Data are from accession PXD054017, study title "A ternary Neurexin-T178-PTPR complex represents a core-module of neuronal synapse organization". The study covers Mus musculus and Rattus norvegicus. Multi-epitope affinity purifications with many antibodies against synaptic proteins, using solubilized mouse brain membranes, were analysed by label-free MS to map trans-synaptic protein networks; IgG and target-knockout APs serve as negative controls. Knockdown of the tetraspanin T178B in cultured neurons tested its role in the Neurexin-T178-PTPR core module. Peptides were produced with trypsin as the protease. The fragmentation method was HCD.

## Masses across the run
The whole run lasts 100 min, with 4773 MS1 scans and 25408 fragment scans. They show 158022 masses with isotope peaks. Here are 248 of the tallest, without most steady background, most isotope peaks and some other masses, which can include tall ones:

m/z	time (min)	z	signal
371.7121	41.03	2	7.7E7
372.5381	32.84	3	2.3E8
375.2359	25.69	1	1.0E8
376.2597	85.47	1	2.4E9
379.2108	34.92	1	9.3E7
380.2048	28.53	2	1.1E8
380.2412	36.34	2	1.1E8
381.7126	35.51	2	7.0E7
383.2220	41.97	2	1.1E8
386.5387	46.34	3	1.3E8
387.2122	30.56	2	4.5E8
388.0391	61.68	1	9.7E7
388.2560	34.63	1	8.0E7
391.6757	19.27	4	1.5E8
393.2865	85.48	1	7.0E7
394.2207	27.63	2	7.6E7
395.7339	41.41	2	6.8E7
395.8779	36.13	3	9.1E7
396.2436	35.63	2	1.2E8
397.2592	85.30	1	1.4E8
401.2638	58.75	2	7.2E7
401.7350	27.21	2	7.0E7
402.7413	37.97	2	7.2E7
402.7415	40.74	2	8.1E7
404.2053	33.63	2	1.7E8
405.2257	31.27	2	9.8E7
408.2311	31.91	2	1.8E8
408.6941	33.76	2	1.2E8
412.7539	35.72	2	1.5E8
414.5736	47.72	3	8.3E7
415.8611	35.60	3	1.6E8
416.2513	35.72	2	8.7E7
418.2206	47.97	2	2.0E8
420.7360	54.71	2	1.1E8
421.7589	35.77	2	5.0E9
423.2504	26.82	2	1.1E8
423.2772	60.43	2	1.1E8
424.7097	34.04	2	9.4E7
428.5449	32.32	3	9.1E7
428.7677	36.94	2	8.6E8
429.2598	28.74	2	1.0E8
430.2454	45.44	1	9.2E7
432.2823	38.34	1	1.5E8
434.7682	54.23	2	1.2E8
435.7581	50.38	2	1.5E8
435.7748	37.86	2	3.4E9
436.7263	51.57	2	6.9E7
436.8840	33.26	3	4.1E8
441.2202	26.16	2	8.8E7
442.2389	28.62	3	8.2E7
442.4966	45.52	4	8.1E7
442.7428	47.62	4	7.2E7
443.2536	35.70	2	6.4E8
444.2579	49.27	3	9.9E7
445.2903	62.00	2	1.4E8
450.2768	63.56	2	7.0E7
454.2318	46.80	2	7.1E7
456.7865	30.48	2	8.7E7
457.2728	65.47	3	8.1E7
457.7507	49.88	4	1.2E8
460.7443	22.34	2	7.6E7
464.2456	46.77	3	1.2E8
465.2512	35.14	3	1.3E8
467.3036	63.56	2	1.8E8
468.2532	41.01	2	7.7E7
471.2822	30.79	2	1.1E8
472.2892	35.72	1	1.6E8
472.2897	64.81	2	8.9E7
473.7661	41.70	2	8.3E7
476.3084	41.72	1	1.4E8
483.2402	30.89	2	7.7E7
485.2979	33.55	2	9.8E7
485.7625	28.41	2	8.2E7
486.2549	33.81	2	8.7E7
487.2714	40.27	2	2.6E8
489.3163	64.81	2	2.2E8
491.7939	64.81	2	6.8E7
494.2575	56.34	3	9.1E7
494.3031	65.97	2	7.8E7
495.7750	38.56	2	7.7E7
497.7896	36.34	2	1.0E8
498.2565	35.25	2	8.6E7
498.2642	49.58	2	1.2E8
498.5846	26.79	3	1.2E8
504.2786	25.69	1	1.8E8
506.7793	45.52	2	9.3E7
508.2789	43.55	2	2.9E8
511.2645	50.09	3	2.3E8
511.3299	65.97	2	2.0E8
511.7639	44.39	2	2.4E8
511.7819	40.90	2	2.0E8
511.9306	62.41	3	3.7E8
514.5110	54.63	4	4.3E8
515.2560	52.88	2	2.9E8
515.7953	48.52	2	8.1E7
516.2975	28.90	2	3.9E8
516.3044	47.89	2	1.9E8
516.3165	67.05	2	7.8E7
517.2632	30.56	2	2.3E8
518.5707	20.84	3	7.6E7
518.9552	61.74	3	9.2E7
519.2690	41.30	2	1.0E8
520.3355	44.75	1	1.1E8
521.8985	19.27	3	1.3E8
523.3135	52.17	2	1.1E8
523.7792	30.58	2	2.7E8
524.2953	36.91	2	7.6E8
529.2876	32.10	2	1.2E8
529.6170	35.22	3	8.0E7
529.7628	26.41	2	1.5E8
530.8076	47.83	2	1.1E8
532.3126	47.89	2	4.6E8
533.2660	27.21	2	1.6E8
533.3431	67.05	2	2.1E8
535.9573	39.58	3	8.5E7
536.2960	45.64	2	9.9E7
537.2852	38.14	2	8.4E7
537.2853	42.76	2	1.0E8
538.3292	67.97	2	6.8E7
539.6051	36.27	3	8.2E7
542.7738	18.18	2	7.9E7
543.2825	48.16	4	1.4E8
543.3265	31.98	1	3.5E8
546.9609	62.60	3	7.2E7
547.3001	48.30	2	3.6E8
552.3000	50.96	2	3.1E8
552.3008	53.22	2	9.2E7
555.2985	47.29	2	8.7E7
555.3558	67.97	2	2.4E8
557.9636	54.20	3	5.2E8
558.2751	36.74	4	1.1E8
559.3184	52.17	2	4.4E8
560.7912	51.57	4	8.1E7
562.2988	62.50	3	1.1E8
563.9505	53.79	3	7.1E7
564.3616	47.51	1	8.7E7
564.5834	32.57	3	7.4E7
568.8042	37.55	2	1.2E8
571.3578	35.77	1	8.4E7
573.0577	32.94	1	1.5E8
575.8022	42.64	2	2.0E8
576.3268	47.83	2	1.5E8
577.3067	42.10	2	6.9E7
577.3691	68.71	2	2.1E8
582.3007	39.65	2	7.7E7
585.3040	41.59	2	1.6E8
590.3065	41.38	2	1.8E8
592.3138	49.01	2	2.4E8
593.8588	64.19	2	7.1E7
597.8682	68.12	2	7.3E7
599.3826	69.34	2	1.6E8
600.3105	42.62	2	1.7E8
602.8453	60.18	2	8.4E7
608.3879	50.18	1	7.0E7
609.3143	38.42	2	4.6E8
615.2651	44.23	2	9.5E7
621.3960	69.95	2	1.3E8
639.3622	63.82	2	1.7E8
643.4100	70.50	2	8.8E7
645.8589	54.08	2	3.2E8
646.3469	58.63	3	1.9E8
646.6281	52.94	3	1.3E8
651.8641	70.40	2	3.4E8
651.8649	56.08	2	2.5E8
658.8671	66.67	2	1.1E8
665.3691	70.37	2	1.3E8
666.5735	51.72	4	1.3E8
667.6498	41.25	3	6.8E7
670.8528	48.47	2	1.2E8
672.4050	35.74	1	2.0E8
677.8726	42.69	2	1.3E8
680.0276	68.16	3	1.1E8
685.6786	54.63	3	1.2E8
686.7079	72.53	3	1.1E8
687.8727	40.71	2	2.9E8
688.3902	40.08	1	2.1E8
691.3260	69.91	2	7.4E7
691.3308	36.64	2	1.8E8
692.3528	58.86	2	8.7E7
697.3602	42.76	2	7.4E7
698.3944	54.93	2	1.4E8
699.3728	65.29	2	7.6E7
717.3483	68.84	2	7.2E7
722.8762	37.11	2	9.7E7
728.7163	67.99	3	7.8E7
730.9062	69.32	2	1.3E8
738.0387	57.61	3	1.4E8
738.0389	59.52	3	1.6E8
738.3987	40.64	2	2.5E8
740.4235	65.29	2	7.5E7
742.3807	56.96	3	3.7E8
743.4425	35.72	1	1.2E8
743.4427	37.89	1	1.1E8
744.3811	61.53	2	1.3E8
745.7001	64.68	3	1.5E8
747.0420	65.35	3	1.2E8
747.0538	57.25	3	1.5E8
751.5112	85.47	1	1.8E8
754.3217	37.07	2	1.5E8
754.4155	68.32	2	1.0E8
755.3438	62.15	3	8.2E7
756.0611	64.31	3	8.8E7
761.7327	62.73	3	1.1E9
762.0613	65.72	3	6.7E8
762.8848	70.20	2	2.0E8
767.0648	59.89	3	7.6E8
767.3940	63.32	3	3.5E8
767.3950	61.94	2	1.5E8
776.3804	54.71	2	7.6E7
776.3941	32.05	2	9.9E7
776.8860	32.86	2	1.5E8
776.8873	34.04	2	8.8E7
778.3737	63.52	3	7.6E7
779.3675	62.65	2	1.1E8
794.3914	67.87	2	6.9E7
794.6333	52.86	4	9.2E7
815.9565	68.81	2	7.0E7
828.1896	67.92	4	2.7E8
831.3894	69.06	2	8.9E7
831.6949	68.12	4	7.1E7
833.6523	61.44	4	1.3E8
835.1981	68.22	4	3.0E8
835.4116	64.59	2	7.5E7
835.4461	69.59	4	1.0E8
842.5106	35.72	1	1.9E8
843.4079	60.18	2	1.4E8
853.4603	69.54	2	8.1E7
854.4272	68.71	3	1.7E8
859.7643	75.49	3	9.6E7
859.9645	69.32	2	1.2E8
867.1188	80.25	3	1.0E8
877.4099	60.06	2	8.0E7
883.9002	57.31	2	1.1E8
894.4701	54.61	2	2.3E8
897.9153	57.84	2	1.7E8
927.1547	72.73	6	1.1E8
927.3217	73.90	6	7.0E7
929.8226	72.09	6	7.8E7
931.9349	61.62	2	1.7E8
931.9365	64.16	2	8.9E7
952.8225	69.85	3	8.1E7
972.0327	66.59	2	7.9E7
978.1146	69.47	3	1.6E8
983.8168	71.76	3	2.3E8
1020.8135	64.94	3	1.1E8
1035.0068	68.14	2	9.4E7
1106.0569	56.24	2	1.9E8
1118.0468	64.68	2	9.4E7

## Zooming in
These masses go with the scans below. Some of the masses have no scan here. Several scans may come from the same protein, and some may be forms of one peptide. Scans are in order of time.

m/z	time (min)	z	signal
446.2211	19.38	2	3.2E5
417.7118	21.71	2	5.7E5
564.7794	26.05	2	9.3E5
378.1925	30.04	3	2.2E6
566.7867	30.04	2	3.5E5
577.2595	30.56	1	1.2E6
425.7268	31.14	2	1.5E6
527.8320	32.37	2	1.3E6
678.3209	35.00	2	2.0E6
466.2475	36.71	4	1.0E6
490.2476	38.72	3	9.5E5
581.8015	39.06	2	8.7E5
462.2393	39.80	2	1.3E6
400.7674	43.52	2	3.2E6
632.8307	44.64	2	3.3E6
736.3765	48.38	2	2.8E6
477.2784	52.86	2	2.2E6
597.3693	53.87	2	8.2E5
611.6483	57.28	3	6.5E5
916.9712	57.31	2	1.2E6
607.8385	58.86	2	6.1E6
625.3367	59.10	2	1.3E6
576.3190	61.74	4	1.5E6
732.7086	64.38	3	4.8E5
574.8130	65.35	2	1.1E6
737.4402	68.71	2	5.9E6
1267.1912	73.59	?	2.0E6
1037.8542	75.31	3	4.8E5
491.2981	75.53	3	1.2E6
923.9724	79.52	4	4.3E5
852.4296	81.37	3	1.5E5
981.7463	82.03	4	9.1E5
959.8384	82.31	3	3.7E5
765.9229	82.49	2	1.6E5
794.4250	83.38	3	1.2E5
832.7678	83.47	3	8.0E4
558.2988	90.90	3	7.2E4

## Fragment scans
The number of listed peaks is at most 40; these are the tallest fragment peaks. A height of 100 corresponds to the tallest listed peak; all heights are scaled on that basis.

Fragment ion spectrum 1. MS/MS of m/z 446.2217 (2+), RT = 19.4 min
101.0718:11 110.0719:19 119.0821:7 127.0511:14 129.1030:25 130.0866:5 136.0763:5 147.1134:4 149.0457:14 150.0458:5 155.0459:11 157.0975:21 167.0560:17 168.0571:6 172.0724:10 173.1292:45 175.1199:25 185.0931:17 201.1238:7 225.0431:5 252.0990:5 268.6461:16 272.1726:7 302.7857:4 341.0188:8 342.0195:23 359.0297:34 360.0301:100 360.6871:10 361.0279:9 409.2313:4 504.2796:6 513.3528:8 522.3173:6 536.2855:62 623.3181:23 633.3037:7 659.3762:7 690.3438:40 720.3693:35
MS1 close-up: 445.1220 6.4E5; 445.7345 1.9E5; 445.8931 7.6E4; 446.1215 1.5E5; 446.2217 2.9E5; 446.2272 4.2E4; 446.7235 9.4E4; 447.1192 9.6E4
Peak annotations:
  175.1199 y1 +R
  536.2855 y4 +PTY
  268.6461 y4 2+
  623.3181 y5 +S
  720.3693 y6 +P
  360.6871 y6 2+
  172.0724 b2 +GN
  155.0459 b2-NH3
  252.0990 b3-NH3
  136.0763 imm Y
Sequence: GNPSPTYR
ID confidence: confident, 98%
Source protein: Contactin-5 (Cntn5, P97527, Rattus norvegicus)

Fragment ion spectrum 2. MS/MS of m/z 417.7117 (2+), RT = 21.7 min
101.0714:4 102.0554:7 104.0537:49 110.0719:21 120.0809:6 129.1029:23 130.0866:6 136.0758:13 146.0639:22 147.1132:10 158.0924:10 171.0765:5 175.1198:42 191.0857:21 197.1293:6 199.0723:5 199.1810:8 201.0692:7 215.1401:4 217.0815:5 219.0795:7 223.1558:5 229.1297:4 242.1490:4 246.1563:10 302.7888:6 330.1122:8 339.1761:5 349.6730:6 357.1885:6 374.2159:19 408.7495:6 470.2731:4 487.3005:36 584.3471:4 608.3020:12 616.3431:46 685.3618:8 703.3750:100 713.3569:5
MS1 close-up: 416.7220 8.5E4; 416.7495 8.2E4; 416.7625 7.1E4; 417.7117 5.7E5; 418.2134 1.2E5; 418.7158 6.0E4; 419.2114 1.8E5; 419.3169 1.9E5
Peak annotations:
  175.1198 y1 +R
  246.1563 y2 +A
  374.2159 y3 +Q
  487.3005 y4 +I
  616.3431 y5 +E
  703.3750 y6 +S
  219.0795 b2 +MS
  158.0924 y1-NH3
  229.1297 y2-NH3
  357.1885 y3-NH3
  470.2731 y4-NH3
  685.3618 y6-H2O
  201.0692 b2-H2O
  330.1122 b3-H2O
  191.0857 a2
  199.0723 SE-H2O internal
  217.0815 SE internal
  242.1490 IQ internal
  101.0714 imm Q
  102.0554 imm E
  104.0537 imm M
Sequence: MSEIQAR
ID confidence: confident, 99%
Source protein: Plexin C1 (Plxnc1, A0A8I5ZKT8, Rattus norvegicus)

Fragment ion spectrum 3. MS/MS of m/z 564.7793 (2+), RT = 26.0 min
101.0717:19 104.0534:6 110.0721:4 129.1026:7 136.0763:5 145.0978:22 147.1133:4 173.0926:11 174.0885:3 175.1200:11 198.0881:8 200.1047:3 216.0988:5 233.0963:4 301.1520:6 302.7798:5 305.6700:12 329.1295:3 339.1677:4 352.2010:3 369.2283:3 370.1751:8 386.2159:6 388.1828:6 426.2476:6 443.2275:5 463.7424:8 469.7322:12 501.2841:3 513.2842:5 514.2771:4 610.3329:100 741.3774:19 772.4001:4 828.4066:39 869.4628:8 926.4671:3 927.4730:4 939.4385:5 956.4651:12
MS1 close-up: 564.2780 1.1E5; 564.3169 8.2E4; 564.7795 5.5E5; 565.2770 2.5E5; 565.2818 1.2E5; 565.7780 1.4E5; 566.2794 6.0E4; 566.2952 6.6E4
Peak annotations:
  175.1200 y1 +R
  369.2283 y3 +PP
  426.2476 y4 +G
  513.2842 y5 +S
  610.3329 y6 +P
  305.6700 y6 2+
  741.3774 y7 +M
  828.4066 y8 +S
  956.4651 y9 +Q
  173.0926 b2 +TA
  301.1520 b3 +Q
  388.1828 b4 +S
  352.2010 y3-NH3
  939.4385 y9-NH3
  469.7322 y9-H2O 2+
  370.1751 b4-H2O
  145.0978 a2
  198.0881 QS-H2O internal
  200.1047 AQ internal
  216.0988 QS internal
  339.1677 PSGP internal
  101.0717 imm Q
  104.0534 imm M
Sequence: TAQSMPSGPPR
ID confidence: confident, 99%
Source protein: Receptor-type tyrosine-protein phosphatase F (Q4JFC6, Rattus norvegicus)

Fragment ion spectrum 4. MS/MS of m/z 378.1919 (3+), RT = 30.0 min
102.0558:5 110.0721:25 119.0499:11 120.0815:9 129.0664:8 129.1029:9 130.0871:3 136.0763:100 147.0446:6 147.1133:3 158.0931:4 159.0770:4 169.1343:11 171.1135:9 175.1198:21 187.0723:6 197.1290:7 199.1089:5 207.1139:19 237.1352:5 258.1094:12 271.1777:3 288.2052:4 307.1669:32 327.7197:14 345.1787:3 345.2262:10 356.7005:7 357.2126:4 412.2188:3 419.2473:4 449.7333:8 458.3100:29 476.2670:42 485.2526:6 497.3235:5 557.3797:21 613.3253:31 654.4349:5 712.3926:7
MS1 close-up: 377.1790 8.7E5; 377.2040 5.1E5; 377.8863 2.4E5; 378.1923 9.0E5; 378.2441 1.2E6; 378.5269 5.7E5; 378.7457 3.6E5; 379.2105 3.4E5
Peak annotations:
  175.1198 y1 +R
  288.2052 y2 +I
  419.2473 y3 +M
  476.2670 y4 +G
  613.3253 y5 +H
  307.1669 y5 2+
  712.3926 y6 +V
  356.7005 y6 2+
  449.7333 y8 2+ +GE
  485.2526 y9 2+ +A
  158.0931 y1-NH3
  271.1777 y2-NH3
  412.2188 y7-H2O 2+
  207.1139 a2
  129.0664 AG internal
  159.0770 GE-CO internal
  187.0723 GE internal
  237.1352 VH internal
  258.1094 AGE internal
  102.0558 imm E
  110.0721 imm H
  136.0763 imm Y
Sequence: YAGEVHGMIR
ID confidence: confident, 99%
Source protein: Phosphatidylinositol 4-kinase alpha (Pi4ka, O08662, Rattus norvegicus)
Likely also present: TPVLVAR, charge 2, m/z 378.24; its peaks: b2 199.1089, y3 345.2262, y4 458.3100, y5 557.3797, y6 654.4349

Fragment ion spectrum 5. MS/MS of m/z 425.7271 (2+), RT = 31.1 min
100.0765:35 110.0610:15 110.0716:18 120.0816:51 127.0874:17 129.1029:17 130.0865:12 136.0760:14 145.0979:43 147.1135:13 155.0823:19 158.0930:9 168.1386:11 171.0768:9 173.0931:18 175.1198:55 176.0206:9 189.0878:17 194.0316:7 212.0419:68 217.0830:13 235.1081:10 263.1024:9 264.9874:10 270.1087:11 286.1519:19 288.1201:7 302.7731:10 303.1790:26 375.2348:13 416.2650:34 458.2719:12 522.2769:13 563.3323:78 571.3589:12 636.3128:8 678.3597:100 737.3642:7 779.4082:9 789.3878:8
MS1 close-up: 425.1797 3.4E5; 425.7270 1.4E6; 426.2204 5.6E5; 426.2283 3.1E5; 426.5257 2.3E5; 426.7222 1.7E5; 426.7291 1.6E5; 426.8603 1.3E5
Peak annotations:
  175.1198 y1 +R
  303.1790 y2 +Q
  416.2650 y3 +I
  563.3323 y4 +F
  678.3597 y5 +D
  779.4082 y6 +T
  173.0931 b2 +AT
  288.1201 b3 +D
  158.0930 y1-NH3
  286.1519 y2-NH3
  155.0823 b2-H2O
  270.1087 b3-H2O
  145.0979 a2
  189.0878 TD-CO internal
  217.0830 TD internal
  235.1081 DF-CO internal
  263.1024 DF internal
  120.0816 imm F
Sequence: ATDFIQR
ID confidence: confident, 99%
Source protein: Glutamate receptor ionotropic, NMDA 2A (Grin2a, Q00959, Rattus norvegicus)

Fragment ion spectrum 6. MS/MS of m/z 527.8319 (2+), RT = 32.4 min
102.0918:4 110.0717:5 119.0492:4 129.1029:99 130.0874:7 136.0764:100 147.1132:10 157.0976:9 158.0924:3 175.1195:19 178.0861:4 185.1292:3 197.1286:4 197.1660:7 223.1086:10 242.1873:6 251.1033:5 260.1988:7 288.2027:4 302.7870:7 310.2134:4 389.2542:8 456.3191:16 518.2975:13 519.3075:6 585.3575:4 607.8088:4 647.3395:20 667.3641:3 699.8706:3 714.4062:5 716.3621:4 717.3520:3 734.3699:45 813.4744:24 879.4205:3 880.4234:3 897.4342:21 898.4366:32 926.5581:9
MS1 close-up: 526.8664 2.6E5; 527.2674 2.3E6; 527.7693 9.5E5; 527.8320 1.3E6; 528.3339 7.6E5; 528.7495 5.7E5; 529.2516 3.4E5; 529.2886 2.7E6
Peak annotations:
  147.1132 y1 +K
  260.1988 y2 +L
  456.3191 y4 +PV
  585.3575 y5 +E
  714.4062 y6 +E
  813.4744 y7 +V
  926.5581 y8 +I
  242.1873 b2 +KI
  129.1029 y1-H2O
  130.0874 y1-NH3
Sequence: KIVEEPVLK
ID confidence: confident, 99%
Source protein: Phosphatidylinositol 4-kinase alpha (Pi4ka, O08662, Rattus norvegicus)

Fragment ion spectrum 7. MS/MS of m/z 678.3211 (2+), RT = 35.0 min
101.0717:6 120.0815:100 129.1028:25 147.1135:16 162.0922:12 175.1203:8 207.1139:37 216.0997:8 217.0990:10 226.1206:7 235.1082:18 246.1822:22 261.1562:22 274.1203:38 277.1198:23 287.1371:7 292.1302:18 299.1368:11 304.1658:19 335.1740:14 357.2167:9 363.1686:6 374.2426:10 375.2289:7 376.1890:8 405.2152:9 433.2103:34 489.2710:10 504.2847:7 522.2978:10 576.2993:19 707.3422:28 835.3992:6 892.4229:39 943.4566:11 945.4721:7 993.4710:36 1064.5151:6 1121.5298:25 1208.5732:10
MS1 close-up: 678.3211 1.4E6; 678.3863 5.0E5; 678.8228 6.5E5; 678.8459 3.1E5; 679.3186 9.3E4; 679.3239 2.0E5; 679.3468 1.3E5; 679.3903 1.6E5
Peak annotations:
  147.1135 y1 +K
  261.1562 y2 +N
  374.2426 y3 +L
  489.2710 y4 +D
  576.2993 y5 +S
  707.3422 y6 +M
  835.3992 y7 +Q
  892.4229 y8 +G
  993.4710 y9 +T
  1064.5151 y10 +A
  1121.5298 y11 +G
  1208.5732 y12 +S
  235.1082 b2 +FS
  292.1302 b3 +G
  363.1686 b4 +A
  129.1028 y1-H2O
  357.2167 y3-NH3
  217.0990 b2-H2O
  274.1203 b3-H2O
  207.1139 a2
  335.1740 a4
  216.0997 SGA internal
  287.1371 TGQ internal
  101.0717 imm Q
  120.0815 imm F
Sequence: FSGATGQMSDLNK
ID confidence: confident, 99%
Source protein: Phosphatidylinositol 4-kinase alpha (Pi4ka, O08662, Rattus norvegicus)

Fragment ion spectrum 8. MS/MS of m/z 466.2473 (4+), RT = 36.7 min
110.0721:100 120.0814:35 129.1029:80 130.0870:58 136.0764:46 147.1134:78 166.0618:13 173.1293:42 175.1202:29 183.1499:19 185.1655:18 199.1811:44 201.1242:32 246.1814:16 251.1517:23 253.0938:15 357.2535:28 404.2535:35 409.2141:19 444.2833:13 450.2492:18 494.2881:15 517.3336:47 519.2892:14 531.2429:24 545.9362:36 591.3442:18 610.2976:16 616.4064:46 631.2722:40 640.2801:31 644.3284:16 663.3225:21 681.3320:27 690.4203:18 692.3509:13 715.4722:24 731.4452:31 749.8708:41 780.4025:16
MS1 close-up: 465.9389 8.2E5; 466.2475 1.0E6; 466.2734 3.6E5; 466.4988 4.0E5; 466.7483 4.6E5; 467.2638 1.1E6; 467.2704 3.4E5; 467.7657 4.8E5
Peak annotations:
  147.1134 y1 +K
  357.2535 y3 +PL
  444.2833 y4 +S
  692.3509 y12 2+
  749.8708 y13 2+ +D
  545.9362 y14 3+ +H
  644.3284 b11 2+
  129.1029 y1-H2O
  130.0870 y1-NH3
  199.1811 a2
  494.2881 RIHS internal
  110.0721 imm H
Sequence: ILHDADRIHSEMSPLK
ID confidence: probable, 90%
Source protein: Phosphatidylinositol 4-kinase alpha (Pi4ka, O08662, Rattus norvegicus)
Likely also present: LSHANSAVVLSAVK, charge 3, m/z 465.94; its peaks: b2 201.1242, y2 246.1814, y4 404.2535, y5 517.3336, b6 610.2976, y6 616.4064, b7 681.3320, y7 715.4722, b8 780.4025

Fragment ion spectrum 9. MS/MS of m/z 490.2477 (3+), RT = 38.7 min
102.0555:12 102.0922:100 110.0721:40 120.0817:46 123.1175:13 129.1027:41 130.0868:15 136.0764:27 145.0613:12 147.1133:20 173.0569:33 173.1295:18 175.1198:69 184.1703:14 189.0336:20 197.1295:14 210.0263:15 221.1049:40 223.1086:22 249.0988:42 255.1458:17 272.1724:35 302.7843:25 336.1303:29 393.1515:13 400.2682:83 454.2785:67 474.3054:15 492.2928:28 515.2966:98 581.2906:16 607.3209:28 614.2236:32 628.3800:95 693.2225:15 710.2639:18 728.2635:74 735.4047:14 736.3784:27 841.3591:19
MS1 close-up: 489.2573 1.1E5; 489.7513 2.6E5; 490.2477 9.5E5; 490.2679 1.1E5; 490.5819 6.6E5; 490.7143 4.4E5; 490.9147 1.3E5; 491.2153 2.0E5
Peak annotations:
  175.1198 y1 +R
  272.1724 y2 +P
  400.2682 y3 +K
  515.2966 y4 +D
  628.3800 y5 +L
  249.0988 b2 +[Gln->pyro-Glu]-QH
  336.1303 b3 +S
  614.2236 b5 +YD
  728.2635 b6 +N
  255.1458 y2-NH3
  221.1049 a2
  110.0721 imm H
  136.0764 imm Y
Sequence: [Gln->pyro-Glu]-QHSYDNILDKPR
ID confidence: confident, 99%
Source protein: Glutamate receptor ionotropic, NMDA 2A (Grin2a, Q00959, Rattus norvegicus)

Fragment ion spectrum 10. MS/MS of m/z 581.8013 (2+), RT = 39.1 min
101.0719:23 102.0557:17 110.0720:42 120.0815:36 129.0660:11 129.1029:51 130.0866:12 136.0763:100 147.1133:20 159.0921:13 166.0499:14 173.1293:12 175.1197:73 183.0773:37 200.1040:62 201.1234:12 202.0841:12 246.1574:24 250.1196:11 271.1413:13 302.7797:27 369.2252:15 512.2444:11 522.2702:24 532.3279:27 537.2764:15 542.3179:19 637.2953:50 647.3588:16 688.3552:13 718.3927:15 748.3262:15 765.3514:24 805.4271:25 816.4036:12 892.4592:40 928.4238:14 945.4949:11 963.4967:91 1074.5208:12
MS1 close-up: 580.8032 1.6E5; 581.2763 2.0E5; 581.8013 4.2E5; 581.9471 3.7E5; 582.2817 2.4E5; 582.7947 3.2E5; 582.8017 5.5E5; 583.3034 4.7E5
Peak annotations:
  175.1197 y1 +R
  532.3279 y4 +LMI
  647.3588 y5 +D
  718.3927 y6 +A
  805.4271 y7 +S
  892.4592 y8 +S
  963.4967 y9 +A
  200.1040 b2 +AQ
  271.1413 b3 +A
  945.4949 y9-H2O
  1074.5208 y10-NH3
  537.2764 y10-H2O 2+
  183.0773 b2-NH3
  101.0719 imm Q
Sequence: AQASSADLMIR
ID confidence: confident, 99%
Source protein: Contactin-5 (Cntn5, P97527, Rattus norvegicus)
Likely also present: KSLTEEQYQDFEAR, charge 3, m/z 581.95; its peaks: y2 246.1574, y4 522.2702, y5 637.2953, b6 688.3552, y6 765.3514, y7 928.4238

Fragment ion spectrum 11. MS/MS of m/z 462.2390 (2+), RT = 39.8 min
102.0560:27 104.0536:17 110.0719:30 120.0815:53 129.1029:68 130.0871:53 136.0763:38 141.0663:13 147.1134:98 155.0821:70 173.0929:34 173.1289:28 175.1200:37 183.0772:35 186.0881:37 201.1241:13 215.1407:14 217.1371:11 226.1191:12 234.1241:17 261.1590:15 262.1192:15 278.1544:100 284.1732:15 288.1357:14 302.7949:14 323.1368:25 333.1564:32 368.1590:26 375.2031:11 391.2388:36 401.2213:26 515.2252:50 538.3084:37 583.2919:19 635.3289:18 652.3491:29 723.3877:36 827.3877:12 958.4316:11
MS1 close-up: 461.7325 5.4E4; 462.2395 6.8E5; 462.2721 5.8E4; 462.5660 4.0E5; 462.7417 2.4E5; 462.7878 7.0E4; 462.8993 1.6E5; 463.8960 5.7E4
Peak annotations:
  147.1134 y1 +K
  278.1544 y2 +M
  391.2388 y3 +I
  538.3084 y4 +F
  652.3491 y5 +N
  723.3877 y6 +A
  129.1029 y1-H2O
  130.0871 y1-NH3
  635.3289 y5-NH3
  183.0772 b2-H2O
  368.1590 b4-H2O
  515.2252 b5-H2O
  102.0560 a1
  173.0929 a2
  186.0881 AN internal
  234.1241 NF-CO internal
  261.1590 FI internal
  262.1192 NF internal
  333.1564 ANF internal
  375.2031 NFI internal
  104.0536 imm M
  120.0815 imm F
Sequence: EAANFIMK
ID confidence: confident, 99%
Source protein: Phosphatidylinositol 4-kinase alpha (Pi4ka, O08662, Rattus norvegicus)

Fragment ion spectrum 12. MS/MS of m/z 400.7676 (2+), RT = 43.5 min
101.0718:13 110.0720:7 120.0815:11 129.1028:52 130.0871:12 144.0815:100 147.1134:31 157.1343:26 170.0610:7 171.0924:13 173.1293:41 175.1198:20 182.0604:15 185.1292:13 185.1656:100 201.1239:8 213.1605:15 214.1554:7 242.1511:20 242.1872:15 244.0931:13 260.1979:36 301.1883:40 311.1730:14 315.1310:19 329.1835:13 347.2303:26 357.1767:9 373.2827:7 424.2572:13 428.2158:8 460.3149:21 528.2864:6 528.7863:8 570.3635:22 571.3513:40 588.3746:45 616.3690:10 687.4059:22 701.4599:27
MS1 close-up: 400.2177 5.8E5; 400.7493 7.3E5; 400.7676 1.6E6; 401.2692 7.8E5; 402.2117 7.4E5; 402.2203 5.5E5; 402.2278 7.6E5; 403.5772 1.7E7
Peak annotations:
  147.1134 y1 +K
  260.1979 y2 +L
  373.2827 y3 +L
  460.3149 y4 +S
  588.3746 y5 +Q
  701.4599 y6 +L
  213.1605 b2 +VL
  129.1028 y1-H2O
  130.0871 y1-NH3
  242.1872 y2-H2O
  570.3635 y5-H2O
  571.3513 y5-NH3
  185.1656 a2
  311.1730 LQS-H2O internal
  329.1835 LQS internal
  101.0718 imm Q
Sequence: VLQSLLK
ID confidence: possible, 50%
Alternatives: VLQSIIK, possible, 50%
Mass alone cannot separate the I and L versions.
Source protein: Pleckstrin homology domain-containing family H member 1 (Plekhh1, Q80TI1, Mus musculus)

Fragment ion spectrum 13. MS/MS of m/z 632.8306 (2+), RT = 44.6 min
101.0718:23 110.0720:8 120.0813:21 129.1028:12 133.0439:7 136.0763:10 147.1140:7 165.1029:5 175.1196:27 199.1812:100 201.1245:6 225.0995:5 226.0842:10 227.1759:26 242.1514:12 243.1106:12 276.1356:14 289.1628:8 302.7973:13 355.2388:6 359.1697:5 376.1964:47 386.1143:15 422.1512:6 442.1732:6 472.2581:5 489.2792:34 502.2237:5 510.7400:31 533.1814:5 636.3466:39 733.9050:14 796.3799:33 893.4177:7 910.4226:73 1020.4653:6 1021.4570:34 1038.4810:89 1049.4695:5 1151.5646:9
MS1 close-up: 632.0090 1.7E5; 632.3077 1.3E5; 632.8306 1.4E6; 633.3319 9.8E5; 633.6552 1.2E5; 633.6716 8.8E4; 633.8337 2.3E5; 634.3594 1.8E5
Peak annotations:
  175.1196 y1 +R
  289.1628 y2 +N
  376.1964 y3 +S
  489.2792 y4 +L
  636.3466 y5 +F
  796.3799 y6 +C[Carbamidomethyl]
  910.4226 y7 +N
  1038.4810 y8 +Q
  1151.5646 y9 +I
  227.1759 b2 +II
  355.2388 b3 +Q
  359.1697 y3-NH3
  1020.4653 y8-H2O
  1021.4570 y8-NH3
  510.7400 y8-H2O 2+
  199.1812 a2
  201.1245 LS internal
  242.1514 IQ internal
  243.1106 QN internal
  422.1512 NC[Carbamidomethyl]F internal
  101.0718 imm Q
  120.0813 imm F
  133.0439 imm C(cam)
Sequence: IIQNC[Carbamidomethyl]FLSNR
ID confidence: confident, 99%
Source protein: Phosphatidylinositol 4-kinase alpha (Pi4ka, O08662, Rattus norvegicus)

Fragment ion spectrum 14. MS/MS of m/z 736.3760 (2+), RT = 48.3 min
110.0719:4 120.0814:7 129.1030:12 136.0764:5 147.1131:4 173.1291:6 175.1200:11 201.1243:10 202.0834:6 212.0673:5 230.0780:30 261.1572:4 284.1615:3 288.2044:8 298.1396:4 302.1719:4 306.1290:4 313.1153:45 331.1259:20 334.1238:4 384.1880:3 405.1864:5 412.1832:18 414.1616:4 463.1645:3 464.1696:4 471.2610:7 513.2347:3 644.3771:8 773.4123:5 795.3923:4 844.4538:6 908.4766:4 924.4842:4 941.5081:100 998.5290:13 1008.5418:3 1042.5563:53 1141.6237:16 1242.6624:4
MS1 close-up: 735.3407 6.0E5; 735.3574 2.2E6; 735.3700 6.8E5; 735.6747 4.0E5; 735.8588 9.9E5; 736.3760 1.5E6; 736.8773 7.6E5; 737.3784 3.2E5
Peak annotations:
  175.1200 y1 +R
  288.2044 y2 +L
  644.3771 y5 +LNE
  773.4123 y6 +E
  844.4538 y7 +A
  941.5081 y8 +P
  471.2610 y8 2+
  1042.5563 y9 +T
  1141.6237 y10 +V
  1242.6624 y11 +T
  230.0780 b2 +ND
  331.1259 b3 +T
  924.4842 y8-NH3
  212.0673 b2-H2O
  313.1153 b3-H2O
  412.1832 b4-H2O
  513.2347 b5-H2O
  202.0834 a2
  173.1291 TV-CO internal
  201.1243 TV internal
  284.1615 TVT-H2O internal
  298.1396 PAE internal
  302.1719 TVT internal
Sequence: NDTVTPAELNELR
ID confidence: confident, 99%
Source protein: Phosphatidylinositol 4-kinase alpha (Pi4ka, O08662, Rattus norvegicus)

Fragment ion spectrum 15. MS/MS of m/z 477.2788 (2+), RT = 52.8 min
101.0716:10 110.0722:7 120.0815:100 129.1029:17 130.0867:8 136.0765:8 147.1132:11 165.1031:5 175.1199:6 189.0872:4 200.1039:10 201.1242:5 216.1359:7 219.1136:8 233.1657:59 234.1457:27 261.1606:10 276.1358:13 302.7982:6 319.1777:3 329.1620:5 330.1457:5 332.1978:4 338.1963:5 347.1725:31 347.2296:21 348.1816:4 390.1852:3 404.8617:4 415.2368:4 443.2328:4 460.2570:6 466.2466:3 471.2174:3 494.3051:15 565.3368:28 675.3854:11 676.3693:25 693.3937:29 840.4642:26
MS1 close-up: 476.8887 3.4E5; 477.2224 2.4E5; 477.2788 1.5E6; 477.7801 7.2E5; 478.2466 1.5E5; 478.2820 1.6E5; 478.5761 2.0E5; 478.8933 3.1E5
Peak annotations:
  147.1132 y1 +K
  234.1457 y2 +S
  347.2296 y3 +L
  565.3368 y5 +AF
  693.3937 y6 +Q
  840.4642 y7 +F
  261.1606 b2 +IF
  460.2570 b4 +QA
  129.1029 y1-H2O
  130.0867 y1-NH3
  216.1359 y2-H2O
  675.3854 y6-H2O
  676.3693 y6-NH3
  338.1963 y6-H2O 2+
  443.2328 b4-NH3
  233.1657 a2
  200.1039 QA internal
  201.1242 LS internal
  219.1136 AF internal
  276.1358 FQ internal
  332.1978 AFL internal
  347.1725 FQA internal
  101.0716 imm Q
  120.0815 imm F
Sequence: IFQAFLSK
ID confidence: confident, 99%
Source protein: Plexin C1 (Plxnc1, A0A8I5ZKT8, Rattus norvegicus)

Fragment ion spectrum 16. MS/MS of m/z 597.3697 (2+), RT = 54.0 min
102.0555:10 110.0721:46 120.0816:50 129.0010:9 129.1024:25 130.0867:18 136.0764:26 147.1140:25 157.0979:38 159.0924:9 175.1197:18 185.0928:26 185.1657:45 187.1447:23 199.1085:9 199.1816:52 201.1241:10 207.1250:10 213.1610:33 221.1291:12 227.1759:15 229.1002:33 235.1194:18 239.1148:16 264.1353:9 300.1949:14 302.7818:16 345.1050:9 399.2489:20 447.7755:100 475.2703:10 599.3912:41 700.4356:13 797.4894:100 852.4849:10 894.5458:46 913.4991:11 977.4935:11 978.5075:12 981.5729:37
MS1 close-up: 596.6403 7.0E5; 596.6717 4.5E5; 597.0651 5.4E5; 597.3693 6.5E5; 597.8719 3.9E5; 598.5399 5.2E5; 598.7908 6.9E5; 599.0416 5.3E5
Peak annotations:
  175.1197 y1 +R
  599.3912 y5
  700.4356 y6 +T
  797.4894 y7 +P
  399.2489 y7 2+
  894.5458 y8 +P
  447.7755 y8 2+
  981.5729 y9 +S
  213.1610 b2 +VL
  300.1949 b3 +S
  185.1657 a2
  157.0979 SP-CO internal
  185.0928 SP internal
  199.1085 PT internal
  201.1241 LS internal
Sequence: VLSPPTPLTLR
ID confidence: confident, 99%
Source protein: Contactin-5 (Cntn5, P97527, Rattus norvegicus)

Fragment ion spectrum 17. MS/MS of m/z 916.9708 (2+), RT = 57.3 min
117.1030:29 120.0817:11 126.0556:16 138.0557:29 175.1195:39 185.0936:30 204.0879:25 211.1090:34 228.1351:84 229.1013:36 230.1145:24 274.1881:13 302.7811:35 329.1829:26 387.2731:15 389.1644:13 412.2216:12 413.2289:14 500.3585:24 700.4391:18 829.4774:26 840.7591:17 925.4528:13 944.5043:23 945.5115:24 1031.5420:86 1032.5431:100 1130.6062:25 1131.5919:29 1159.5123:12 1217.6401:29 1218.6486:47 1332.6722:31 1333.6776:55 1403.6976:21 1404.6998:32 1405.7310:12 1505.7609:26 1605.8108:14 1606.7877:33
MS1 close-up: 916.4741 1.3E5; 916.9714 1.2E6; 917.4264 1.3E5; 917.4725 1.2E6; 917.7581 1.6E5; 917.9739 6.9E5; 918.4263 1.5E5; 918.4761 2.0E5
Peak annotations:
  175.1195 y1 +R
  274.1881 y2 +V
  387.2731 y3 +L
  500.3585 y4 +L
  700.4391 y6 +AE
  829.4774 y7 +E
  944.5043 y8 +D
  1031.5420 y9 +S
  1130.6062 y10 +V
  1217.6401 y11 +S
  1332.6722 y12 +D
  1403.6976 y13 +A
  1605.8108 y15 +TT
  228.1351 b2 +VQ
  329.1829 b3 +T
  211.1090 b2-NH3
  412.2216 b4-H2O
  230.1145 QT internal
  945.5115 y8 M+1
  1032.5431 y9 M+1
  1404.6998 y13 M+1
Sequence: VQTTADSVSDEAELLVR
ID confidence: confident, 99%
Source protein: Contactin-5 (Cntn5, P97527, Rattus norvegicus)

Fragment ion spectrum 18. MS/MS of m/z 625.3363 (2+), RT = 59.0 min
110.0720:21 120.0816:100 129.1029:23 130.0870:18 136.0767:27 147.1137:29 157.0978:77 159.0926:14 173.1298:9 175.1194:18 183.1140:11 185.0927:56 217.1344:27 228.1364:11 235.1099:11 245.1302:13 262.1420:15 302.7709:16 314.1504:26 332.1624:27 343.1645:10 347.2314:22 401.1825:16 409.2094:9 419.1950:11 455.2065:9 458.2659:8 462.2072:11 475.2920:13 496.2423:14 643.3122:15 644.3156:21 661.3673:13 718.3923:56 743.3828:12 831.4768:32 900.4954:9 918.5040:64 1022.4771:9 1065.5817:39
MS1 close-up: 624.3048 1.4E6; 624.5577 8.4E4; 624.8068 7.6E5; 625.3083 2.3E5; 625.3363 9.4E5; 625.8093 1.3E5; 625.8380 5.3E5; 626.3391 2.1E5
Peak annotations:
  147.1137 y1 +K
  347.2314 y3 +TV
  475.2920 y4 +Q
  661.3673 y5 +W
  718.3923 y6 +G
  831.4768 y7 +L
  918.5040 y8 +S
  1065.5817 y9 +F
  185.0927 b2 +SP
  332.1624 b3 +F
  419.1950 b4 +S
  129.1029 y1-H2O
  130.0870 y1-NH3
  458.2659 y4-NH3
  900.4954 y8-H2O
  314.1504 b3-H2O
  401.1825 b4-H2O
  157.0978 a2
  217.1344 PF-CO internal
  235.1099 FS internal
  245.1302 PF internal
  120.0816 imm F
  159.0926 imm W
Sequence: SPFSLGWQTVK
ID confidence: confident, 99%
Source protein: Contactin-5 (Cntn5, P97527, Rattus norvegicus)
Likely also present: LNDYVFSFDK, charge 2, m/z 624.30; its peaks: b2 228.1364, y2 262.1420, b3 343.1645, y3 409.2094, y4 496.2423, y5 643.3122

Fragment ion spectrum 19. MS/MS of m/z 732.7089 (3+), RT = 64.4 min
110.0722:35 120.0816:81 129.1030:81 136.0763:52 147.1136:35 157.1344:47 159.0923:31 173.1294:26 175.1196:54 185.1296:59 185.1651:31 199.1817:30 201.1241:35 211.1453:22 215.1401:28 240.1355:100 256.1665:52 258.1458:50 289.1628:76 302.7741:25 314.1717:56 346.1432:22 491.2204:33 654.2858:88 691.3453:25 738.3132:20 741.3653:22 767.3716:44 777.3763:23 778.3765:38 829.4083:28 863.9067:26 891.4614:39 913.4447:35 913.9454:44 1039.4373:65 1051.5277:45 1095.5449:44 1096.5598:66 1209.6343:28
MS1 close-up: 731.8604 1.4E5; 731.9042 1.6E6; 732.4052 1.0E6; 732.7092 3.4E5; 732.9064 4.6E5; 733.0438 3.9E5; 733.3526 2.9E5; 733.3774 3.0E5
Peak annotations:
  175.1196 y1 +R
  289.1628 y2 +N
  491.2204 y4 +SD
  654.2858 y5 +Y
  767.3716 y6 +I
  1051.5277 y9 +GNL
  691.3453 y12 2+ +SDK
  863.9067 y15 2+ +DMV
  913.4447 y16 2+ +V
  258.1458 b3 +GSL
  240.1355 b3-H2O
  346.1432 VDM internal
  136.0763 imm Y
  913.9454 y16 2+ M+1
Sequence: GSLIVDMVSDKGNLIYSDNR
ID confidence: confident, 99%
Source protein: Glutamate receptor ionotropic, NMDA 2A (Grin2a, Q00959, Rattus norvegicus)

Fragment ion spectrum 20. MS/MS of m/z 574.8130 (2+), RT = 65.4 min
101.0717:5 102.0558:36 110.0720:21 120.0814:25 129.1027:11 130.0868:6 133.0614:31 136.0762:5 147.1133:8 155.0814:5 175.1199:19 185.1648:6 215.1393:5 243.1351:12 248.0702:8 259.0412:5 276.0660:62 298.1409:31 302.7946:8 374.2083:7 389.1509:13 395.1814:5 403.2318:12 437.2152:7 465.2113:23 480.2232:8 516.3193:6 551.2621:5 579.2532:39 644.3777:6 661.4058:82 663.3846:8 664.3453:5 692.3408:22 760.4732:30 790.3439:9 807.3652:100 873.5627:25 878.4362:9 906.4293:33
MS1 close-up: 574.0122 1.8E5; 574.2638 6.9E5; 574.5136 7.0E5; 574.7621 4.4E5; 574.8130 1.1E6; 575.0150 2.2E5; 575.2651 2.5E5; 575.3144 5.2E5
Peak annotations:
  175.1199 y1 +R
  661.4058 y5
  760.4732 y6 +V
  873.5627 y7 +I
  276.0660 b2 +DC[Carbamidomethyl]
  389.1509 b3 +I
  644.3777 y5-NH3
  248.0702 a2
  374.2083 PYL internal
  136.0762 imm Y
Sequence: DC[Carbamidomethyl]IVPYLLR
ID confidence: confident, 99%
Source protein: Phosphatidylinositol 4-kinase alpha (Pi4ka, O08662, Rattus norvegicus)

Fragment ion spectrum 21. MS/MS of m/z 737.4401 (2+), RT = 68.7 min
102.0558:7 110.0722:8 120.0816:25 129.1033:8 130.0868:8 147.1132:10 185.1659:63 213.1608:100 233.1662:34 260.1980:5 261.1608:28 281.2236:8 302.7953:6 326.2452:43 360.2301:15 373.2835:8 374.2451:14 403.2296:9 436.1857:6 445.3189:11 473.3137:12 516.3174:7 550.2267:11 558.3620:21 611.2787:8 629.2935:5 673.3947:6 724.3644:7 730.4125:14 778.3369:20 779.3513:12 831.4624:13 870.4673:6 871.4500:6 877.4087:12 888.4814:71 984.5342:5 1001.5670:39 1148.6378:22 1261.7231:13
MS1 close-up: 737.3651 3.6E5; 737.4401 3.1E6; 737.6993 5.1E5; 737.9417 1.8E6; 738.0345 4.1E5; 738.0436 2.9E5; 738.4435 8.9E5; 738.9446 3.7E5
Peak annotations:
  147.1132 y1 +K
  260.1980 y2 +L
  373.2835 y3 +L
  558.3620 y5 +GQ
  673.3947 y6 +D
  730.4125 y7 +G
  831.4624 y8 +T
  888.4814 y9 +G
  1001.5670 y10 +L
  1148.6378 y11 +F
  1261.7231 y12 +L
  213.1608 b2 +IV
  326.2452 b3 +L
  473.3137 b4 +F
  129.1033 y1-H2O
  130.0868 y1-NH3
  870.4673 y9-H2O
  871.4500 y9-NH3
  984.5342 y10-NH3
  185.1659 a2
  445.3189 a4
  233.1662 LF-CO internal
  261.1608 LF internal
  360.2301 VLF internal
  374.2451 LFL internal
  120.0816 imm F
Sequence: IVLFLGTGDGQLLK
ID confidence: confident, 99%
Source protein: Plexin C1 (Plxnc1, A0A8I5ZKT8, Rattus norvegicus)

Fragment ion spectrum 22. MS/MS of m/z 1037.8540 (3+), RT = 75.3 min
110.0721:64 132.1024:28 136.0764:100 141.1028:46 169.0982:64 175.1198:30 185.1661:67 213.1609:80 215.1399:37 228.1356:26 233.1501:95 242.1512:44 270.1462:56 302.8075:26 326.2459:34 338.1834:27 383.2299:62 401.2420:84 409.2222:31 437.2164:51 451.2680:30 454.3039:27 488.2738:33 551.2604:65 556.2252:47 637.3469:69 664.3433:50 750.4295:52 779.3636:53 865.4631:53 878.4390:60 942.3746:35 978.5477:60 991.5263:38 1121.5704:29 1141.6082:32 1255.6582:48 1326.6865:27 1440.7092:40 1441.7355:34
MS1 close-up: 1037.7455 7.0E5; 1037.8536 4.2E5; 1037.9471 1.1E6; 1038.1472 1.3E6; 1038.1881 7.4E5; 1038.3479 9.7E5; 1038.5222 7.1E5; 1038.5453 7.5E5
Peak annotations:
  175.1198 y1 +R
  338.1834 y2 +Y
  451.2680 y3 +L
  637.3469 y4 +W
  750.4295 y5 +I
  865.4631 y6 +D
  978.5477 y7 +I
  1141.6082 y8 +Y
  1255.6582 y9 +N
  1326.6865 y10 +A
  213.1609 b2 +VI
  326.2459 b3 +L
  454.3039 b4 +Q
  185.1661 a2
  228.1356 IN internal
  242.1512 LQ internal
  556.2252 PVEDD internal
  136.0764 imm Y
Sequence: VILQPVEDDPSSDYINANYIDIWLYR
ID confidence: confident, 99%
Source protein: Receptor-type tyrosine-protein phosphatase kappa (Ptprk, P35822, Mus musculus)

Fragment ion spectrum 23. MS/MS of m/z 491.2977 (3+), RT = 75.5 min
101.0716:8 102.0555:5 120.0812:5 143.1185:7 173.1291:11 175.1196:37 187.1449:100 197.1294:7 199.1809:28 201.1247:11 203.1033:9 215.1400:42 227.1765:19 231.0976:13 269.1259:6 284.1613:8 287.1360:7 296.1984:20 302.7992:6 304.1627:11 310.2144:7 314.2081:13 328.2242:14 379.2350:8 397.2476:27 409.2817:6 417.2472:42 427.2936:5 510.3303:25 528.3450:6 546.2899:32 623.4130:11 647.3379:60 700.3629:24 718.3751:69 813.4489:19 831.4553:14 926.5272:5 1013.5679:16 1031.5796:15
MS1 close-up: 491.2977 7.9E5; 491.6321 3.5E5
Peak annotations:
  175.1196 y1 +R
  304.1627 y2 +E
  417.2472 y3 +I
  546.2899 y4 +E
  647.3379 y5 +T
  718.3751 y6 +A
  831.4553 y7 +L
  1031.5796 y9 +SL
  215.1400 b2 +TL
  328.2242 b3 +L
  528.3450 b5 +LS
  287.1360 y2-NH3
  700.3629 y6-H2O
  813.4489 y7-H2O
  926.5272 y8-H2O
  1013.5679 y9-H2O
  197.1294 b2-H2O
  310.2144 b3-H2O
  510.3303 b5-H2O
  623.4130 b6-H2O
  187.1449 a2
  173.1291 LS-CO internal
  199.1809 LL-CO internal
  201.1247 LS internal
  203.1033 TE-CO internal
  227.1765 LL internal
  231.0976 TE internal
  296.1984 LLS-H2O internal
  314.2081 LLS internal
  427.2936 LLLS internal
  102.0555 imm E
Sequence: TLLLSLLATEIER
ID confidence: confident, 99%
Source protein: Phosphatidylinositol 4-kinase alpha (Pi4ka, O08662, Rattus norvegicus)

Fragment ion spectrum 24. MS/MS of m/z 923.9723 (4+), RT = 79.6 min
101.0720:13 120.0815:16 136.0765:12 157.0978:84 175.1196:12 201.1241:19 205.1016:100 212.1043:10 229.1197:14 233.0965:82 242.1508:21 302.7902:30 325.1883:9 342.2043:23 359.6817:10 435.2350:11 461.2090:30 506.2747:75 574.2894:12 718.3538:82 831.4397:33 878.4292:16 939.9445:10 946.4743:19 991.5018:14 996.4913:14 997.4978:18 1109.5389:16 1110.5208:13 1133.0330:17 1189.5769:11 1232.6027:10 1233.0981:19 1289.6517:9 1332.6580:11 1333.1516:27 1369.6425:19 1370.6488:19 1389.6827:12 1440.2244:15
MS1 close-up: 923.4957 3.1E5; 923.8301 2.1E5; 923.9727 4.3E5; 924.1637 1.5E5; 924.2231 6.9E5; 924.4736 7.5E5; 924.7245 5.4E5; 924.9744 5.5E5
Peak annotations:
  175.1196 y1 +R
  435.2350 y3 +PY
  506.2747 y4 +A
  718.3538 y6 +PD
  359.6817 y6 2+
  831.4397 y7 +I
  946.4743 y8 +D
  1109.5389 y9 +Y
  1369.6425 y11 +PY
  1232.6027 y21 2+
  1332.6580 y23 2+ +SL
  233.0965 b2 +TM
  461.2090 b4 +LD
  574.2894 b5 +I
  205.1016 a2
  201.1241 LS internal
  229.1197 LD internal
  242.1508 LQ internal
  342.2043 LDI internal
  101.0720 imm Q
  136.0765 imm Y
  1233.0981 y21 2+ M+1
  1333.1516 y23 2+ M+1
  1370.6488 y11 M+1
Sequence: TMLDILQTLSLSLSADIHKDQPYYDIPDAPYR
ID confidence: probable, 90%
Source protein: Phosphatidylinositol 4-kinase alpha (Pi4ka, O08662, Rattus norvegicus)

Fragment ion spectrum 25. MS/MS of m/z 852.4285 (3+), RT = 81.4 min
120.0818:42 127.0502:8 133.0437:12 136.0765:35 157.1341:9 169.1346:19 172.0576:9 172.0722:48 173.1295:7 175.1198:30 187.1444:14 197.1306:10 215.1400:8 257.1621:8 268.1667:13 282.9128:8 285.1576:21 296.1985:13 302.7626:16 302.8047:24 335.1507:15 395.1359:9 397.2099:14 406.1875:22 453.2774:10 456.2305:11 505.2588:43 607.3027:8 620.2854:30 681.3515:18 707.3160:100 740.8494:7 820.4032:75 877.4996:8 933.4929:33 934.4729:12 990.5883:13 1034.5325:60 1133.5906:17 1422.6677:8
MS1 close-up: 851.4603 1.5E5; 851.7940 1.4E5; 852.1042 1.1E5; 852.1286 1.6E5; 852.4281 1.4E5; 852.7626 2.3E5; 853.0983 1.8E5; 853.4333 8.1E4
Peak annotations:
  175.1198 y1 +R
  335.1507 y2 +C[Carbamidomethyl]
  406.1875 y3 +A
  505.2588 y4 +V
  620.2854 y5 +D
  707.3160 y6 +S
  820.4032 y7 +L
  933.4929 y8 +L
  1034.5325 y9 +T
  1133.5906 y10 +V
  172.0722 b2 +GN
  285.1576 b3 +L
  681.3515 b7
  1422.6677 b13
  257.1621 a3
  169.1346 PV-CO internal
  187.1444 TL-CO internal
  197.1306 PV internal
  215.1400 TL internal
  268.1667 PVA internal
  397.2099 PVAE internal
  120.0818 imm F
  133.0437 imm C(cam)
Sequence: GNLPVAESFSFC[Carbamidomethyl]LVTLLSDVAC[Carbamidomethyl]R
ID confidence: confident, 99%
Source protein: Phosphatidylinositol 4-kinase alpha (Pi4ka, O08662, Rattus norvegicus)

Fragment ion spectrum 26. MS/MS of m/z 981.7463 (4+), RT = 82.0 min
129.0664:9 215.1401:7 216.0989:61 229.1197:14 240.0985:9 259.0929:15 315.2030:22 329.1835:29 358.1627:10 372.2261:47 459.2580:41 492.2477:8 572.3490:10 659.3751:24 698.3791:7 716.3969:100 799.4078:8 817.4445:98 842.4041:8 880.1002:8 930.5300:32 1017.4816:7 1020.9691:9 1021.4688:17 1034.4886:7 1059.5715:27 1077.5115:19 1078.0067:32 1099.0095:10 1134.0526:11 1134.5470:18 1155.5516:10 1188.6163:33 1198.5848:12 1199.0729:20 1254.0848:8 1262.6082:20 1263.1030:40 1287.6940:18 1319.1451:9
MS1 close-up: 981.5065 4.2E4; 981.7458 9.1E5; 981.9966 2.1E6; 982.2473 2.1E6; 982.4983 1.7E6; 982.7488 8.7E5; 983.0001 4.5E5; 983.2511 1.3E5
Peak annotations:
  315.2030 y3 +PAK
  372.2261 y4 +G
  459.2580 y5 +S
  572.3490 y6 +L
  659.3751 y7 +S
  716.3969 y8 +G
  817.4445 y9 +T
  930.5300 y10 +I
  1059.5715 y11 +E
  1188.6163 y12 +E
  1287.6940 y13 +V
  216.0989 b2 +TN
  329.1835 b3 +I
  492.2477 b4 +Y
  1020.9691 b18 2+
  1077.5115 b19 2+ +L
  1134.0526 b20 2+ +L
  1262.6082 b22 2+ +EQ
  1319.1451 b23 2+ +L
  1254.0848 b22-NH3 2+
  215.1401 IT internal
  229.1197 LD internal
  259.0929 EE internal
  358.1627 LDE internal
  1021.4688 b18 2+ M+1
  1078.0067 b19 2+ M+1
  1134.5470 b20 2+ M+1
  1263.1030 b22 2+ M+1
Sequence: TNIYLDEEGHQKDPDIGDLLEQLVEEITGSLSGPAK
ID confidence: confident, 99%
Source protein: Phosphatidylinositol 4-kinase alpha (Pi4ka, O08662, Rattus norvegicus)

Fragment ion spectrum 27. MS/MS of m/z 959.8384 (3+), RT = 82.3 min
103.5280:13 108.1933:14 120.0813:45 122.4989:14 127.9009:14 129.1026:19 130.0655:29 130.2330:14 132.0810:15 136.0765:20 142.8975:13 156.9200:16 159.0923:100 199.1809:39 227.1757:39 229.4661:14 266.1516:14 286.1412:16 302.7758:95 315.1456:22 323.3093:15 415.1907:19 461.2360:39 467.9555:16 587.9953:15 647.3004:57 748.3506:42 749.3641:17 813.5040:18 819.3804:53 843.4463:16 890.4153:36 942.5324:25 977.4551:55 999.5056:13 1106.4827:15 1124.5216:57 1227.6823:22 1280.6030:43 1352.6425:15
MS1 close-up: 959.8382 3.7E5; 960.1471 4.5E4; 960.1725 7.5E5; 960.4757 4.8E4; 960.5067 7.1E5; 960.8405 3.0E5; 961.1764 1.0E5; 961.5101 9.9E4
Peak annotations:
  461.2360 y4
  647.3004 y6 +GE
  748.3506 y7 +T
  819.3804 y8 +A
  890.4153 y9 +A
  977.4551 y10 +S
  1124.5216 y11 +F
  1280.6030 y13 +GV
  227.1757 b2 +LL
  813.5040 b8
  942.5324 b9 +E
  1227.6823 b12 +AVD
  129.1026 y1-H2O
  130.0655 y2-NH3 2+
  315.1456 y6-H2O 2+
  199.1809 a2
  286.1412 AVD internal
  120.0813 imm F
  159.0923 imm W
Sequence: LLLSSSLVEAVDIWAGVFSAATGEGQEK
ID confidence: probable, 90%
Source protein: Plexin C1 (Plxnc1, A0A8I5ZKT8, Rattus norvegicus)

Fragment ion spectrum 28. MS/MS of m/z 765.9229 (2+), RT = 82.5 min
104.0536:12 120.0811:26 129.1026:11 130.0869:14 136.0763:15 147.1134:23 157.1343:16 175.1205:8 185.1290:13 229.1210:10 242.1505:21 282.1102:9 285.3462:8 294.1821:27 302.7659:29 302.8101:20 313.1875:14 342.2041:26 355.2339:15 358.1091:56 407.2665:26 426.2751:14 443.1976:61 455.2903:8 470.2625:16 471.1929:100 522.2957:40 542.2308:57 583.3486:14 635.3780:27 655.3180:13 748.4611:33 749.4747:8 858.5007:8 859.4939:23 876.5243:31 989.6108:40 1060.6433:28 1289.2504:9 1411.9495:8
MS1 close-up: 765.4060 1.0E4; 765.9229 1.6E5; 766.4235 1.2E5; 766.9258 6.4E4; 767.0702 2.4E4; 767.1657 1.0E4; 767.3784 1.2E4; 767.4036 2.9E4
Peak annotations:
  147.1134 y1 +K
  294.1821 y2 +F
  407.2665 y3 +L
  522.2957 y4 +D
  635.3780 y5 +I
  748.4611 y6 +I
  876.5243 y7 +Q
  989.6108 y8 +L
  1060.6433 y9 +A
  358.1091 b3 +[Gln->pyro-Glu]-QDM
  471.1929 b4 +L
  542.2308 b5 +A
  655.3180 b6 +L
  129.1026 y1-H2O
  130.0869 y1-NH3
  859.4939 y7-NH3
  443.1976 a4
  157.1343 LA-CO internal
  185.1290 LA internal
  229.1210 ID internal
  242.1505 LQ internal
  313.1875 ALQ internal
  342.2041 IID internal
  355.2339 LQI internal
  426.2751 LALQ internal
  455.2903 IIDL internal
  470.2625 QIID internal
  104.0536 imm M
  120.0811 imm F
Sequence: [Gln->pyro-Glu]-QDMLALQIIDLFK
ID confidence: confident, 99%
Source protein: Phosphatidylinositol 4-kinase alpha (Pi4ka, O08662, Rattus norvegicus)

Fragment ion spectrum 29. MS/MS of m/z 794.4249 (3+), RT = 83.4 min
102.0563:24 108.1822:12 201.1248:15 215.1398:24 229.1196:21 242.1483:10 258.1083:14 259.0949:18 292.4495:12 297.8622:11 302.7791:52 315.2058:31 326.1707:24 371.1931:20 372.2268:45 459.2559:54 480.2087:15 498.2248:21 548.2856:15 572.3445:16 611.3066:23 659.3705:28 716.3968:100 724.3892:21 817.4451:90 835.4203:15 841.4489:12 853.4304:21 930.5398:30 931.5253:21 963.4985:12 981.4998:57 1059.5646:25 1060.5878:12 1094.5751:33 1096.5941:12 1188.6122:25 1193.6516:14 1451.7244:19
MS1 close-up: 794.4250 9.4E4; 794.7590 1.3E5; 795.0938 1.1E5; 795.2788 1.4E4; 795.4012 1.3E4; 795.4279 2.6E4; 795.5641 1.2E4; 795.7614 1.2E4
Against scan 26, this peptide measures about 1542.70 Da lighter. The peaks in common include scan 26's y5, y6, y7, y8, y9, y10, y11 and y12.
Peak annotations:
  315.2058 y3 +PAK
  372.2268 y4 +G
  459.2559 y5 +S
  572.3445 y6 +L
  659.3705 y7 +S
  716.3968 y8 +G
  817.4451 y9 +T
  930.5398 y10 +I
  1059.5646 y11 +E
  1188.6122 y12 +E
  326.1707 b3 +PDI
  498.2248 b5 +GD
  611.3066 b6 +L
  724.3892 b7 +L
  853.4304 b8 +E
  981.4998 b9 +Q
  1094.5751 b10 +L
  1193.6516 b11 +V
  1451.7244 b13 +EE
  201.1248 y2-NH3
  480.2087 b5-H2O
  835.4203 b8-H2O
  215.1398 IT internal
  229.1196 DI internal
  258.1083 EQ internal
  259.0949 EE internal
  371.1931 LEQ internal
  102.0563 imm E
Sequence: PDIGDLLEQLVEEITGSLSGPAK
ID confidence: confident, 99%
Source protein: Phosphatidylinositol 4-kinase alpha (Pi4ka, O08662, Rattus norvegicus)

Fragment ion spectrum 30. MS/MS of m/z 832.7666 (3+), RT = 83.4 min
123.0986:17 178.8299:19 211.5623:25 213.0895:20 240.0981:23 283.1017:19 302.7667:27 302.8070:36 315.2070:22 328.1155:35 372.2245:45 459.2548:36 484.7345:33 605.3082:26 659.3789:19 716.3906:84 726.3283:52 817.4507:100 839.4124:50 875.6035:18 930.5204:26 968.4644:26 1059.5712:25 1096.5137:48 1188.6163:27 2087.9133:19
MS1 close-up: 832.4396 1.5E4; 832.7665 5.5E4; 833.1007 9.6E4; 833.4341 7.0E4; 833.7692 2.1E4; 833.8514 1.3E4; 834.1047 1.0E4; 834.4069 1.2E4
Compared with scan 29, this peptide measures about 115.03 Da heavier. Recurring here: that scan's y4, y5, y7, y8, y9, y10, y11 and y12. Shifted by that mass: that scan's b6 to 726.3283 (b7 here), b7 to 839.4124 (b8 here), b8 to 968.4644 (b9 here), b9 to 1096.5137 (b10 here).
Peak annotations:
  315.2070 y3 +PAK
  372.2245 y4 +G
  459.2548 y5 +S
  659.3789 y7 +SL
  716.3906 y8 +G
  817.4507 y9 +T
  930.5204 y10 +I
  1059.5712 y11 +E
  1188.6163 y12 +E
  213.0895 b2 +DP
  328.1155 b3 +D
  726.3283 b7
  839.4124 b8 +L
  968.4644 b9 +E
  1096.5137 b10 +Q
Sequence: DPDIGDLLEQLVEEITGSLSGPAK
ID confidence: confident, 98%
Source protein: Phosphatidylinositol 4-kinase alpha (Pi4ka, O08662, Rattus norvegicus)

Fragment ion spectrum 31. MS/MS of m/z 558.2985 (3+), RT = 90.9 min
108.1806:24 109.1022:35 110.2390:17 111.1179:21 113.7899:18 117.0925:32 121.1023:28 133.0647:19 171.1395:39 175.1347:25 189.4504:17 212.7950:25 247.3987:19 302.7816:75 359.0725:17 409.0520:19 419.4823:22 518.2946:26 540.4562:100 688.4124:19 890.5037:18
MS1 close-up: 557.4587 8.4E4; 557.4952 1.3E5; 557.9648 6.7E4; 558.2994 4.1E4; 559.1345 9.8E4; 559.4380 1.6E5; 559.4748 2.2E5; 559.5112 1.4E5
Peak annotations: no ion series assigned
Sequence: unassigned

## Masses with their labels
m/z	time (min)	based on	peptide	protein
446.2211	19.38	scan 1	GNPSPTYR	Cntn5
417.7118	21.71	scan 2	MSEIQAR	Plxnc1
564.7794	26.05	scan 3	TAQSMPSGPPR	Receptor-type tyrosine-protein phosphatase F (Q4JFC6)
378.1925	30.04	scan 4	YAGEVHGMIR	Pi4ka
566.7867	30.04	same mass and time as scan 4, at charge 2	YAGEVHGMIR	Pi4ka
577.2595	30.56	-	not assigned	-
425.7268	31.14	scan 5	ATDFIQR	Grin2a
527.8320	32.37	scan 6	KIVEEPVLK	Pi4ka
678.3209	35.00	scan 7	FSGATGQMSDLNK	Pi4ka
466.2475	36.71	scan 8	ILHDADRIHSEMSPLK	Pi4ka
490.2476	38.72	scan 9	[Gln->pyro-Glu]-QHSYDNILDKPR	Grin2a
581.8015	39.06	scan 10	AQASSADLMIR	Cntn5
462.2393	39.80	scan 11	EAANFIMK	Pi4ka
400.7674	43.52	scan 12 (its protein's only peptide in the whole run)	VLQSLLK (I or L uncertain)	Plekhh1 (rests on one peptide)
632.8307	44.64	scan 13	IIQNC[Carbamidomethyl]FLSNR	Pi4ka
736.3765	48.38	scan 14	NDTVTPAELNELR	Pi4ka
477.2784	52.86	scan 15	IFQAFLSK	Plxnc1
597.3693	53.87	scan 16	VLSPPTPLTLR	Cntn5
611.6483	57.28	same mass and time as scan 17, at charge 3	VQTTADSVSDEAELLVR	Cntn5
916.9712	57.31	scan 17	VQTTADSVSDEAELLVR	Cntn5
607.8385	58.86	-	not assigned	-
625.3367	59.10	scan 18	SPFSLGWQTVK	Cntn5
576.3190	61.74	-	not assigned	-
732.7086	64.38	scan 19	GSLIVDMVSDKGNLIYSDNR	Grin2a
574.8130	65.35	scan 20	DC[Carbamidomethyl]IVPYLLR	Pi4ka
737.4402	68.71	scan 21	IVLFLGTGDGQLLK	Plxnc1
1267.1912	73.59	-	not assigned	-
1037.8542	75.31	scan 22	VILQPVEDDPSSDYINANYIDIWLYR	Ptprk
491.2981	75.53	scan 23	TLLLSLLATEIER	Pi4ka
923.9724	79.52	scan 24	TMLDILQTLSLSLSADIHKDQPYYDIPDAPYR	Pi4ka
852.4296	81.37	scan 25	GNLPVAESFSFC[Carbamidomethyl]LVTLLSDVAC[Carbamidomethyl]R	Pi4ka
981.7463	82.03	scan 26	TNIYLDEEGHQKDPDIGDLLEQLVEEITGSLSGPAK	Pi4ka
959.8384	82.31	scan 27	LLLSSSLVEAVDIWAGVFSAATGEGQEK	Plxnc1
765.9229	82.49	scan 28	[Gln->pyro-Glu]-QDMLALQIIDLFK	Pi4ka
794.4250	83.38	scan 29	PDIGDLLEQLVEEITGSLSGPAK	Pi4ka
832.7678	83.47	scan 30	DPDIGDLLEQLVEEITGSLSGPAK	Pi4ka
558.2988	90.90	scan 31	not assigned	-

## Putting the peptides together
- Scans 1, 10, 16, 17 and 18: 5 peptides of Contactin-5 (Cntn5, P97527, Rattus norvegicus). These scans cover residues 127-134, 280-290, 628-638, 652-668 and 710-720 of its 1099 residues.
- Scans 2, 15, 21 and 27: 4 peptides of Plexin C1 (Plxnc1, A0A8I5ZKT8, Rattus norvegicus). These scans cover residues 478-505, 518-524, 573-586 and 1428-1435 of its 1759 residues.
- Scans 4, 6, 7, 8, 11, 13, 14, 20, 23, 24, 25, 26, 28, 29 and 30: 15 peptides of Phosphatidylinositol 4-kinase alpha (Pi4ka, O08662, Rattus norvegicus). These scans cover residues 88-96, 117-139, 332-340, 411-426, 847-859, 1003-1034, 1143-1165, 1484-1496, 1687-1722, 1851-1863 and 2063-2080 of its 2096 residues.
- Scans 5, 9 and 19: 3 peptides of Glutamate receptor ionotropic, NMDA 2A (Grin2a, Q00959, Rattus norvegicus). These scans cover residues 921-947 and 1289-1300 of its 1464 residues.